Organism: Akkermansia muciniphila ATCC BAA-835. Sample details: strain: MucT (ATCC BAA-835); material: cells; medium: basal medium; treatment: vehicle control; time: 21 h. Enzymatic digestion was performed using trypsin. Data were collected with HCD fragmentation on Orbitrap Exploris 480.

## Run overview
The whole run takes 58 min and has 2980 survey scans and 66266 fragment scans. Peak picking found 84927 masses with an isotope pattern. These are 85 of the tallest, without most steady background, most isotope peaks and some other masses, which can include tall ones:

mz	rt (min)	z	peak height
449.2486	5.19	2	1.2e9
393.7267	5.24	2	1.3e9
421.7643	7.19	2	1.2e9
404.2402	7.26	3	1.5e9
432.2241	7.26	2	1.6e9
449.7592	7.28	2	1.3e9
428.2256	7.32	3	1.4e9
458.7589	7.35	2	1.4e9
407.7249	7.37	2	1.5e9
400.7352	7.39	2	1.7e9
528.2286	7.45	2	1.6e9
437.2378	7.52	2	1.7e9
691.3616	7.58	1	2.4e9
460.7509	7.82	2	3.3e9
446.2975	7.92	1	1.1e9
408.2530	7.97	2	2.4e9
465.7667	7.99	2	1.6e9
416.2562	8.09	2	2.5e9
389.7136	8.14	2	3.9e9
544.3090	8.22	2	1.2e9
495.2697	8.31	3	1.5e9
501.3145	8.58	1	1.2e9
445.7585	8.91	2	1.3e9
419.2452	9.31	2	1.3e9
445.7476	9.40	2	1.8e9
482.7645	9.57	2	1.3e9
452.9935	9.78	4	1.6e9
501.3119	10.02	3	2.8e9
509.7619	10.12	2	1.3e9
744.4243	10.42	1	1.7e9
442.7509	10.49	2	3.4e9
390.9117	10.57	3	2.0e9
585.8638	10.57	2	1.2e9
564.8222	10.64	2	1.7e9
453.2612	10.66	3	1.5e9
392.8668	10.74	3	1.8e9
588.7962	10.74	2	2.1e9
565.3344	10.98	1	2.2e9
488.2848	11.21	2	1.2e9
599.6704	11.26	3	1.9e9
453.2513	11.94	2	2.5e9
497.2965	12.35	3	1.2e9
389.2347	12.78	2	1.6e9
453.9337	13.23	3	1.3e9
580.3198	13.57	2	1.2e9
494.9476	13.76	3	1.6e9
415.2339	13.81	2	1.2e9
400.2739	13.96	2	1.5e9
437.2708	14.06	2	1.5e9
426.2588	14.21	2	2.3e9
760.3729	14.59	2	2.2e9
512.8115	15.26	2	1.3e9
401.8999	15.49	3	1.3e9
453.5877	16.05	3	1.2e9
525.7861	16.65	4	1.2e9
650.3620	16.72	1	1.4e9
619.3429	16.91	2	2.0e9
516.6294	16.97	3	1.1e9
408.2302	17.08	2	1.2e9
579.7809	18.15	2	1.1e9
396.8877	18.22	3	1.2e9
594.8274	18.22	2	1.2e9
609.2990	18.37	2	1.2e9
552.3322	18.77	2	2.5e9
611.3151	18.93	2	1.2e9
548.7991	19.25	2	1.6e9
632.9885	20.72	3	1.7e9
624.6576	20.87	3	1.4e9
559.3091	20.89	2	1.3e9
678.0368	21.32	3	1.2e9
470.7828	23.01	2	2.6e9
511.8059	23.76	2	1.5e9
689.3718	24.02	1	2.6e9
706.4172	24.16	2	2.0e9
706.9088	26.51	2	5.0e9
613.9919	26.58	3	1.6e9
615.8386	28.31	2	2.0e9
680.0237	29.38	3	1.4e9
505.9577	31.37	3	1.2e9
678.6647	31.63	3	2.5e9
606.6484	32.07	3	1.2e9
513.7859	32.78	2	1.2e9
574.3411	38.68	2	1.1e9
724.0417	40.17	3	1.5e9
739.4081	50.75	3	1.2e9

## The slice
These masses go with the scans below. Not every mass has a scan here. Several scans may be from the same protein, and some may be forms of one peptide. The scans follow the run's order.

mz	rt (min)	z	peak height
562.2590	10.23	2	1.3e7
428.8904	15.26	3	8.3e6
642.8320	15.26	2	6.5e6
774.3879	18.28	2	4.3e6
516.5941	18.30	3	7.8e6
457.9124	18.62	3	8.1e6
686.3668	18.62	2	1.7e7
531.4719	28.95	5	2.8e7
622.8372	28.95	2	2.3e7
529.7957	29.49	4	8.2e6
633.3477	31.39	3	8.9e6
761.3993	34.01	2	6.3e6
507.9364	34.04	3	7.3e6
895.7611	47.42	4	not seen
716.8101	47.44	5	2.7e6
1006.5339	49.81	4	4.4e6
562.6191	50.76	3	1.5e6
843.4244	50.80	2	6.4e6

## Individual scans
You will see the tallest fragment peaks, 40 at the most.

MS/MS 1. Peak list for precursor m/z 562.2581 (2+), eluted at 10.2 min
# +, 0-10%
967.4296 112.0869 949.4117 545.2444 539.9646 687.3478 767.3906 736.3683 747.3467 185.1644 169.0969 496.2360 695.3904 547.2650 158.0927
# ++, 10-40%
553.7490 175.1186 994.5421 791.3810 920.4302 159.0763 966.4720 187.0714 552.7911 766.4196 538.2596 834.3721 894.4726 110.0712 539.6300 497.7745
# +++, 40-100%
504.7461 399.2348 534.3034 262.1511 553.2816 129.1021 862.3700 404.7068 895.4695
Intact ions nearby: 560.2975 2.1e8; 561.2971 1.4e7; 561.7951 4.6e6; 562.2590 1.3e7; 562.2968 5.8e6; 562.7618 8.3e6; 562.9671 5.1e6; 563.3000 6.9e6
Top candidate: DAENRFESR - fairly high, 90%
Marked peaks: 112.0869: immonium R-NH3; 158.0927: y1-NH3; 159.0763: a2; 175.1186: y1; 187.0714: b2; 262.1511: y2; 404.7068: y6++; 496.2360: y8-NH3++; 504.7461: y8++; 538.2596: y4; 547.2650: int(ENRF); 553.7490: prec-NH3++; 791.3810: y6-NH3; 834.3721: a7; 862.3700: b7; 920.4302: y7-NH3

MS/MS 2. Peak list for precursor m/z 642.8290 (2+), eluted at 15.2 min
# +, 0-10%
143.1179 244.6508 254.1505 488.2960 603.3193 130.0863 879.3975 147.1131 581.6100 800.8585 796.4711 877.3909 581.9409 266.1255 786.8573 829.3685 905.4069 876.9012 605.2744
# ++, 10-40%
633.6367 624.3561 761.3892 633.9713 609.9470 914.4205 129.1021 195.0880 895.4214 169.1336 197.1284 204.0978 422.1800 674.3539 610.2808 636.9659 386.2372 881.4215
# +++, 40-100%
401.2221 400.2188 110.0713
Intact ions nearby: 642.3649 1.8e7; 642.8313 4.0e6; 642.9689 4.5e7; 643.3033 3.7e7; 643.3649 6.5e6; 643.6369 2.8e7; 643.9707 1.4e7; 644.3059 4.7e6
Top candidate: SGGTDAAALHLSGK - low, 60%
Marked peaks: 110.0713: immonium H; 129.1021: y1-H2O; 130.0863: y1-NH3; 147.1131: y1; 386.2372: y4-H2O; 796.4711: y8; 881.4215: b10

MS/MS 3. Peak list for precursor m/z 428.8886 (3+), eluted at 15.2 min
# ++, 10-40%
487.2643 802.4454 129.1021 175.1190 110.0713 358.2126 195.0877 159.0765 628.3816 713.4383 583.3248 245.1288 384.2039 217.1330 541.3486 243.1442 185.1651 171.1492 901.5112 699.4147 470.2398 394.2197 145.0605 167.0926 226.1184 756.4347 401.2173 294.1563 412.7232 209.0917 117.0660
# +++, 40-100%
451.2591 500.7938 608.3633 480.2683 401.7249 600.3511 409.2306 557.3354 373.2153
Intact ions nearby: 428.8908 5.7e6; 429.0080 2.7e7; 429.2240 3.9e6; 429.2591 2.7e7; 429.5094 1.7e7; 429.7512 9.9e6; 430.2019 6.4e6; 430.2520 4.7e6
Top candidate: SGGTDAAALHLSGK - low, 60%
Marked peaks: 110.0713: immonium H; 117.0660: a2; 129.1021: y1-H2O; 145.0605: b2
Another precursor seems to contribute: NKPFLLVVGHKAPHR/4 at m/z 429.01, with 175.1190: y1; 243.1442: b2; 409.2306: y3; 480.2683: y4; 487.2643: b4; 600.3511: b5; 608.3633: y5; 713.4383: b6; 802.4454: y7; 901.5112: y8

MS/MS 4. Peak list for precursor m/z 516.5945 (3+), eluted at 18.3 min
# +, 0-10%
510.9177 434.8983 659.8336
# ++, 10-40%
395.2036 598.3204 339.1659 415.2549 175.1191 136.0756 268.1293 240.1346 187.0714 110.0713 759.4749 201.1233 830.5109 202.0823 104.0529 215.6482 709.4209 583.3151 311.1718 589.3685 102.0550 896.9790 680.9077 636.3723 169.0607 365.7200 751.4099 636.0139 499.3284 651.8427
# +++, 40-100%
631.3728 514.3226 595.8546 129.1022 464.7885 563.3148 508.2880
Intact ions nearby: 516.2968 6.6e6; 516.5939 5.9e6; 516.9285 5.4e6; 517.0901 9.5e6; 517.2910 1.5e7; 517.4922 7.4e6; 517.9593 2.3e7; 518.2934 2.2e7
Top candidate: MNHTALEDKLGYR - high, 99%
Marked peaks: 102.0550: immonium E; 104.0529: immonium M; 110.0713: immonium H; 136.0756: immonium Y; 175.1191: y1; 395.2036: y3; 434.8983: y11+++; 508.2880: y4; 510.9177: prec-NH3+++; 583.3151: y10++; 651.8427: y11++; 751.4099: y6

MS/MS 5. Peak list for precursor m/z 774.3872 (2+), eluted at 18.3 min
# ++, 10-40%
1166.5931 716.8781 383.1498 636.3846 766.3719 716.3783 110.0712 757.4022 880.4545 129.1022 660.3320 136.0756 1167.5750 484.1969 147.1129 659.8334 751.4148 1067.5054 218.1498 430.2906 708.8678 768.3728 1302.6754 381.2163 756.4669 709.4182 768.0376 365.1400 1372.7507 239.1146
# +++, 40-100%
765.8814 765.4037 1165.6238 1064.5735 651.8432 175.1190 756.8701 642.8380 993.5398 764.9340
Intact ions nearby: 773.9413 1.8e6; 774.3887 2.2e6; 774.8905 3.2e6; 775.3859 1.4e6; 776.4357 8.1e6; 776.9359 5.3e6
Same neutral mass as scan 4, in a different charge state and at about the same time. Recurring here: that scan's y1, y6 and y11++.
Top candidate: MNHTALEDKLGYR - high, 99%
Marked peaks: 110.0712: immonium H; 136.0756: immonium Y; 175.1190: y1; 239.1146: int(HT); 365.1400: b3-H2O; 383.1498: b3; 484.1969: b4; 636.3846: y5; 642.8380: y11-H2O++; 651.8432: y11++; 708.8678: y12++; 751.4148: y6; 765.8814: prec-NH3++; 880.4545: y7; 993.5398: y8; 1064.5735: y9; 1165.6238: y10; 1302.6754: y11

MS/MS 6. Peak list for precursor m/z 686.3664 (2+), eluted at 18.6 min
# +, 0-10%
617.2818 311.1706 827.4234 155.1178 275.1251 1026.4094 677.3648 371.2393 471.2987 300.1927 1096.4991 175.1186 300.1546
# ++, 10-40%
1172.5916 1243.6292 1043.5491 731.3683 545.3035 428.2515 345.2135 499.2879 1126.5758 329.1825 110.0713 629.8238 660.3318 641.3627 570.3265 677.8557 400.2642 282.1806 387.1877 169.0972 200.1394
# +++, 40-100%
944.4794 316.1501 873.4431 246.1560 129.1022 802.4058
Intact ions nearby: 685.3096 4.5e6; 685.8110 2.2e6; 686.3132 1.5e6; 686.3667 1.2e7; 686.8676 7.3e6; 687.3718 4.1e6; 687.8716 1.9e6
Top candidate: KAEVAAAADALDAR - high, 99%
Marked peaks: 175.1186: y1; 200.1394: b2; 246.1560: y2; 300.1546: int(AEV); 311.1706: b3-H2O; 329.1825: b3; 428.2515: b4; 499.2879: b5; 545.3035: y5; 570.3265: b6; 641.3627: b7; 660.3318: y6; 677.3648: prec-H2O++; 677.8557: prec-NH3++; 731.3683: y7; 802.4058: y8; 827.4234: b9; 873.4431: y9; 944.4794: y10; 1043.5491: y11; 1126.5758: b12; 1172.5916: y12; 1243.6292: y13

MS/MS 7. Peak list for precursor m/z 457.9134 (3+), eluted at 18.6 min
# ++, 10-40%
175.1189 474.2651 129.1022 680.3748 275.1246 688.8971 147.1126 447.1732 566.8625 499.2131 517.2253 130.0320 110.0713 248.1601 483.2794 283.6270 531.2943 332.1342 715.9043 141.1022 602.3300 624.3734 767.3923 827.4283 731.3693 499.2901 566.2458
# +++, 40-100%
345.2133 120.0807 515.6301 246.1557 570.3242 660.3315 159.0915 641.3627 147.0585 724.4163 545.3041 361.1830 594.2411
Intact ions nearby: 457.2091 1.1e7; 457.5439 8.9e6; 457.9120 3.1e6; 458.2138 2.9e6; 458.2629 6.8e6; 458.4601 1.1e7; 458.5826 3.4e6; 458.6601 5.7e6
Same neutral mass as scan 6, in a different charge state and at about the same time. Shared peaks include that scan's b6, b7, b9, y1, y2, y5, y6 and y7.
Top candidate: KAEVAAAADALDAR - high, 99%
Marked peaks: 175.1189: y1; 246.1557: y2; 361.1830: y3; 474.2651: y4; 499.2901: b5; 545.3041: y5; 570.3242: b6; 641.3627: b7; 660.3315: y6; 731.3693: y7; 827.4283: b9

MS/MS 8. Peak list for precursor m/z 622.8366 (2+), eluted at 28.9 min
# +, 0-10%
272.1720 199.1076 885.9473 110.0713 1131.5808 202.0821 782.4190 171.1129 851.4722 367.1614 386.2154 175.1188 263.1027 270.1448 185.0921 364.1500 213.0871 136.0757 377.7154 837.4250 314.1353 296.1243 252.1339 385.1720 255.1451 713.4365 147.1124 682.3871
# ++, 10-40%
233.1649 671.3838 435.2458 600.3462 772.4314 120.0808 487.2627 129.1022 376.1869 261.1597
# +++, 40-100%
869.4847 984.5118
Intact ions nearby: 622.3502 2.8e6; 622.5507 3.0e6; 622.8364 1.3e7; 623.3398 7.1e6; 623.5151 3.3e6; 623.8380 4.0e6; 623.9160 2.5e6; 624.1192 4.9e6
Top candidate: LFDPTAITNPR - high, 99%
Marked peaks: 120.0808: immonium F; 171.1129: int(PT-CO); 175.1188: y1; 185.0921: int(DP-CO); 199.1076: int(PT); 213.0871: int(DP); 233.1649: a2; 252.1339: int(PTA-H2O); 255.1451: y2-NH3; 261.1597: b2; 263.1027: int(FD); 270.1448: int(PTA); 272.1720: y2; 296.1243: int(DPT-H2O); 314.1353: int(DPT); 376.1869: b3; 377.7154: y7-H2O++; 385.1720: int(DPTA); 386.2154: y3; 435.2458: y8++; 487.2627: y4; 600.3462: y5; 671.3838: y6; 772.4314: y7; 851.4722: y8-H2O; 869.4847: y8; 984.5118: y9; 1131.5808: y10

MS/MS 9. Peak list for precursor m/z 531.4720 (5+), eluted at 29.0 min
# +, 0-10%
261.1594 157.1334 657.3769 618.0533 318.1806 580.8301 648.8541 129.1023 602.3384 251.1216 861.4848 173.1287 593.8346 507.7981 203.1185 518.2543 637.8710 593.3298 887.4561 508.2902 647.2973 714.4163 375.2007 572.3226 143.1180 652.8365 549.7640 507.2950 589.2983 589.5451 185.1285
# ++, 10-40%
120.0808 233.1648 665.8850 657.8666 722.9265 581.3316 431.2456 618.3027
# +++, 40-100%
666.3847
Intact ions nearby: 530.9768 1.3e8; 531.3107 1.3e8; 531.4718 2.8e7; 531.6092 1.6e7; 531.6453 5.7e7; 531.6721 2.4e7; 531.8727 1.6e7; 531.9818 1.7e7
Top candidate: AIDSDLLKKFSEAHGISGHEDEVR - low, 60%
Marked peaks: 120.0808: immonium F; 157.1334: a2; 185.1285: b2; 251.1216: y4-NH3++; 518.2543: y4; 549.7640: y10++; 618.3027: y11++; 647.2973: y5

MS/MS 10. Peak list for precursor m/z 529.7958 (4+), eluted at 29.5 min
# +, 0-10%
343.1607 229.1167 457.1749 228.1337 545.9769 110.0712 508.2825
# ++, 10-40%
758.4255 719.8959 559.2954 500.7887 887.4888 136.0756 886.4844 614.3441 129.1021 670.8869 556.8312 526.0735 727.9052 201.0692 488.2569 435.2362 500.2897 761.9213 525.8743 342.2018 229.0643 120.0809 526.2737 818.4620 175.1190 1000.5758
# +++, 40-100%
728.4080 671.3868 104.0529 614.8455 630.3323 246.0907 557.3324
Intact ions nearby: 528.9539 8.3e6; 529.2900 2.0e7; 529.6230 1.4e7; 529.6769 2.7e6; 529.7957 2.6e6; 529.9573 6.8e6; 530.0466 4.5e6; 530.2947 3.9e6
Top candidate: YGFILGLDKHIALGKGEER - low, 60%
Marked peaks: 110.0712: immonium H; 120.0809: immonium F; 136.0756: immonium Y; 175.1190: y1; 500.2897: b14+++; 508.2825: y14+++; 545.9769: y15+++; 761.9213: y14++; 818.4620: y15++

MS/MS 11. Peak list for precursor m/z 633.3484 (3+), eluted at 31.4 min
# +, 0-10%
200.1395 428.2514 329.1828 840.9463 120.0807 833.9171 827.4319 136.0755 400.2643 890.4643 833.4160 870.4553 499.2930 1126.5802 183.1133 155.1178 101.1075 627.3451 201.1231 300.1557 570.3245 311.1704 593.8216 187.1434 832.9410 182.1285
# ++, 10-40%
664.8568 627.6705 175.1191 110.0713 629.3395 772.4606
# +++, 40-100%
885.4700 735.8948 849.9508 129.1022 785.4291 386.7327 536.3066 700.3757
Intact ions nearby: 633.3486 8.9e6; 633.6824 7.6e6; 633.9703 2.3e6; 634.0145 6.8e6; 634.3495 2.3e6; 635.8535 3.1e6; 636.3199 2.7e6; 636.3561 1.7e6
Relative to scan 7, this peptide measures about 526.30 Da heavier. Shared peaks include that scan's b5, b6, b9 and y1. Moved by the same mass: scan 7's y2 to 772.4606 (y6 here).
Top candidate: KAEVAAAADALDARAWLR - high, 99%
Marked peaks: 101.1075: a1; 175.1191: y1; 182.1285: b2-H2O; 183.1133: b2-NH3; 200.1395: b2; 300.1557: int(AEV); 311.1704: b3-H2O; 329.1828: b3; 386.7327: y6++; 428.2514: b4; 499.2930: b5; 536.3066: y9++; 570.3245: b6; 593.8216: y10++; 627.3451: prec-H2O+++; 627.6705: prec-NH3+++; 629.3395: y11++; 664.8568: y12++; 700.3757: y13++; 735.8948: y14++; 772.4606: y6; 785.4291: y15++; 827.4319: b9; 840.9463: y16-H2O++; 849.9508: y16++; 870.4553: y7-NH3; 885.4700: y17++; 1126.5802: b12

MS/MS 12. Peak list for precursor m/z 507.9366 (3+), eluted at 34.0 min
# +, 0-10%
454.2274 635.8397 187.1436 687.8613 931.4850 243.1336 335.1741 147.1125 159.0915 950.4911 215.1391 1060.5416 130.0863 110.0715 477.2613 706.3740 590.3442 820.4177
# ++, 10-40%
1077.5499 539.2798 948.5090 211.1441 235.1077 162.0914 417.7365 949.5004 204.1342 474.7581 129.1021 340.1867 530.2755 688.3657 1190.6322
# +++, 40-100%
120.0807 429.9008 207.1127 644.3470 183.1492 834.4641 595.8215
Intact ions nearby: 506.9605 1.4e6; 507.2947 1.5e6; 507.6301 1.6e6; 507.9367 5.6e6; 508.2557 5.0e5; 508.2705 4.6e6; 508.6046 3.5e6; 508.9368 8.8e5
Top candidate: FSPLENPFRVMGK - high, 99%
Marked peaks: 120.0807: immonium F; 129.1021: y1-H2O; 130.0863: y1-NH3; 147.1125: y1; 183.1492: int(PL-CO); 204.1342: y2; 207.1127: a2; 211.1441: int(PL); 215.1391: int(LE-CO); 235.1077: b2; 243.1336: int(LE); 335.1741: y3; 340.1867: int(PLE); 417.7365: y7++; 429.9008: y11+++; 454.2274: int(PLEN); 474.7581: y8++; 530.2755: y9-H2O++; 539.2798: y9++; 590.3442: y5; 595.8215: y10++; 635.8397: y11-NH3++; 644.3470: y11++; 687.8613: y12++; 688.3657: y12++ isotope; 834.4641: y7; 931.4850: y8-NH3; 948.5090: y8; 1077.5499: y9; 1190.6322: y10

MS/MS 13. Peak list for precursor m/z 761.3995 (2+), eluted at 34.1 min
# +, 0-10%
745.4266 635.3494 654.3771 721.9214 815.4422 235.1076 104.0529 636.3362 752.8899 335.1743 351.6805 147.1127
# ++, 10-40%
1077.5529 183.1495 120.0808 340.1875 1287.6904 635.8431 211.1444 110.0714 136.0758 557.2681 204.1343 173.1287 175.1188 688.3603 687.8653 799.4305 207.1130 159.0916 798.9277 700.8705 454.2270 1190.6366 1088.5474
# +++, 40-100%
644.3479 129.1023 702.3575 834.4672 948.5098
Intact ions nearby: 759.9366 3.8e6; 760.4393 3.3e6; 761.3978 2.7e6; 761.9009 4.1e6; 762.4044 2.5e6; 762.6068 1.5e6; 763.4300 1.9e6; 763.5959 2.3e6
Same neutral mass as scan 12, in a different charge state and at about the same time. The peaks in common include that scan's y2, y3, y7, y8, y9, y10, y11++ and y12++.
Top candidate: FSPLENPFRVMGK - high, 99%
Marked peaks: 104.0529: immonium M; 120.0808: immonium F; 129.1023: y1-H2O; 147.1127: y1; 183.1495: int(PL-CO); 204.1343: y2; 207.1130: a2; 211.1444: int(PL); 235.1076: b2; 335.1743: y3; 340.1875: int(PLE); 454.2270: int(PLEN); 635.3494: y11-H2O++; 644.3479: y11++; 687.8653: y12++; 688.3603: int(PFRVMG); 752.8899: prec-NH3++; 834.4672: y7; 948.5098: y8; 1077.5529: y9; 1088.5474: b9; 1190.6366: y10; 1287.6904: y11

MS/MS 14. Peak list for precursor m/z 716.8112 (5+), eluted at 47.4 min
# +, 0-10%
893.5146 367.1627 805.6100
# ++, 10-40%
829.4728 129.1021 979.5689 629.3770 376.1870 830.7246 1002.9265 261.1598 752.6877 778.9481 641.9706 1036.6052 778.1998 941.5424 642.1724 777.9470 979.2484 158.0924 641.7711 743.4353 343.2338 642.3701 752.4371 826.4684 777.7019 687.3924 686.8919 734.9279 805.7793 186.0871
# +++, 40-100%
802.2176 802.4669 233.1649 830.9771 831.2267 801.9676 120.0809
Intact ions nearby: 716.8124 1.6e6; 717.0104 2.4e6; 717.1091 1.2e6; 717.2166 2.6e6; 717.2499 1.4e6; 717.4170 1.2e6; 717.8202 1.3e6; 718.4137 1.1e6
Top candidate: LFDPTAITNPRLAALAEKTALDAGIPFQLTVRR - fairly high, 90%
Marked peaks: 120.0809: immonium F; 158.0924: y1-NH3; 233.1649: a2; 261.1598: b2; 376.1870: b3; 629.3770: y11++; 641.7711: y30^5; 641.9706: y30^5 isotope; 642.1724: y30^5 2nd isotope; 642.3701: y30^5 3rd isotope; 686.8919: y12++; 687.3924: y12++ isotope; 734.9279: y13-NH3++; 743.4353: y13++; 778.9481: y14++; 829.4728: y15++; 893.5146: y16++; 941.5424: y26+++; 979.2484: y27+++; 1002.9265: y28+++; 1036.6052: y29+++

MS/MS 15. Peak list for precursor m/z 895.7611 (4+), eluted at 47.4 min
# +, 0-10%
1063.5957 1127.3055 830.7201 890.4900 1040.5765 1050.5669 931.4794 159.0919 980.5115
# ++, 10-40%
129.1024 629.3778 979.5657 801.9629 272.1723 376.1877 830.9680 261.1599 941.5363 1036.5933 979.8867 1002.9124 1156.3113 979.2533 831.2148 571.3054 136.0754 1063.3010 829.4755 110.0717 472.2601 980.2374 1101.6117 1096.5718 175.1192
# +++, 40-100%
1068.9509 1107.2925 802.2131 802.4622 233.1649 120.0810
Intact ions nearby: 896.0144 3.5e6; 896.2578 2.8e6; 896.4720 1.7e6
The same neutral mass as scan 14, at another charge and at about the same time. Shared peaks include scan 14's b2, b3, y11++, y15++, y26+++, y28+++ and y29+++.
Top candidate: LFDPTAITNPRLAALAEKTALDAGIPFQLTVRR - fairly high, 90%
Marked peaks: 120.0810: immonium F; 175.1192: y1; 233.1649: a2; 261.1599: b2; 376.1877: b3; 629.3778: y11++; 801.9629: y30++++; 802.2131: y30++++ isotope; 802.4622: y30++++ 2nd isotope; 829.4755: y15++; 830.7201: y31++++; 830.9680: y31++++ isotope; 831.2148: y31++++ 2nd isotope; 941.5363: y26+++; 1002.9124: y28+++; 1036.5933: y29+++; 1068.9509: y30+++; 1107.2925: y31+++; 1156.3113: y32+++

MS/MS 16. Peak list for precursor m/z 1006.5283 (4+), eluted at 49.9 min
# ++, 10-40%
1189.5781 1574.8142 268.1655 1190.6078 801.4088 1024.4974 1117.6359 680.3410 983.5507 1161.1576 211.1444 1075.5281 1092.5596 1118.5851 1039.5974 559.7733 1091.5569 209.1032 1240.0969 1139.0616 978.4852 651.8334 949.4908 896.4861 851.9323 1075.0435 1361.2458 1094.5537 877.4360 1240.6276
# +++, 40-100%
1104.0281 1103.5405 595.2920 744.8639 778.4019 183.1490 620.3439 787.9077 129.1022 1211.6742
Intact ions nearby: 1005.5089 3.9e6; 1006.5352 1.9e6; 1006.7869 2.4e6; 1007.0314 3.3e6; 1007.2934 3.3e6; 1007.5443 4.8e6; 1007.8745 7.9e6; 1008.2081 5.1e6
Top candidate: no reliable match

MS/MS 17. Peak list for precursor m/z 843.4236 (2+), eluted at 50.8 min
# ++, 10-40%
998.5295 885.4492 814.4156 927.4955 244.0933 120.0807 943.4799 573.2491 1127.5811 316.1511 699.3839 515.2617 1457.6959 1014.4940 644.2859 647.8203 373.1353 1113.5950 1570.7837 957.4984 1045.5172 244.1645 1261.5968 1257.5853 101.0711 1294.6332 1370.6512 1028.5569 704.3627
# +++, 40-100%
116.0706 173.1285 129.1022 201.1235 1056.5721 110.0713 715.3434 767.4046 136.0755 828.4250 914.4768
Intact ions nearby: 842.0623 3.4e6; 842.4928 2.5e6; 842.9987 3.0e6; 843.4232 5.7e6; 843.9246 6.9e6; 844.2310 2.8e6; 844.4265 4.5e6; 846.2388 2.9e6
Top candidate: SLDQEAVEALTHYLP - high, 99%
Marked peaks: 101.0711: immonium Q; 110.0713: immonium H; 116.0706: y1; 136.0755: immonium Y; 173.1285: a2; 201.1235: b2; 244.0933: int(DQ); 316.1511: b3; 373.1353: int(DQE); 515.2617: int(LTHY); 573.2491: b5; 644.2859: b6; 647.8203: b12++; 943.4799: y8; 1113.5950: y10; 1294.6332: b12; 1457.6959: b13; 1570.7837: b14

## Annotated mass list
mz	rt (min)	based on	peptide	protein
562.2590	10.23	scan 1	DAENRFESR	rnc
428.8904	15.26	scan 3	SGGTDAAALHLSGK (uncertain)	Glutamyl aminopeptidase (B2UR44), if the peptide is right
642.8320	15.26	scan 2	SGGTDAAALHLSGK (uncertain)	Glutamyl aminopeptidase (B2UR44), if the peptide is right
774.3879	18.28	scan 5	MNHTALEDKLGYR	rnc
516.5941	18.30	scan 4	MNHTALEDKLGYR	rnc
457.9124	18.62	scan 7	KAEVAAAADALDAR	rnc
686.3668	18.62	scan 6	KAEVAAAADALDAR	rnc
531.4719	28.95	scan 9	AIDSDLLKKFSEAHGISGHEDEVR (uncertain)	Glutamyl aminopeptidase (B2UR44), if the peptide is right
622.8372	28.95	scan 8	LFDPTAITNPR	Glutamyl aminopeptidase (B2UR44)
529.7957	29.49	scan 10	YGFILGLDKHIALGKGEER (uncertain)	rnc, if the peptide is right
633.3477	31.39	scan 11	KAEVAAAADALDARAWLR	rnc
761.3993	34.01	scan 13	FSPLENPFRVMGK	Glutamyl aminopeptidase (B2UR44)
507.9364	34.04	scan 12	FSPLENPFRVMGK	Glutamyl aminopeptidase (B2UR44)
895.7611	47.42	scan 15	LFDPTAITNPRLAALAEKTALDAGIPFQLTVRR	Glutamyl aminopeptidase (B2UR44)
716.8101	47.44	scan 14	LFDPTAITNPRLAALAEKTALDAGIPFQLTVRR	Glutamyl aminopeptidase (B2UR44)
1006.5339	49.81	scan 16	unassigned	-
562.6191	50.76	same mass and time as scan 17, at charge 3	SLDQEAVEALTHYLP	Glutamyl aminopeptidase (B2UR44)
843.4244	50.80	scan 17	SLDQEAVEALTHYLP	Glutamyl aminopeptidase (B2UR44)

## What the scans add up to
- Scans 1, 4, 5, 6, 7 and 11: 4 peptides of Ribonuclease 3 (rnc, B2UPF8). These scans cover residues 1-13, 185-193 and 211-228 of its 231 residues. Scan 10 may belong here too.
- Scans 8, 12, 13, 14, 15 and 17: 4 peptides of Glutamyl aminopeptidase (Amuc_1103, B2UR44). These scans cover residues 163-175, 260-292 and 345-359 of its 359 residues. Scans 2, 3 and 9 may belong here too.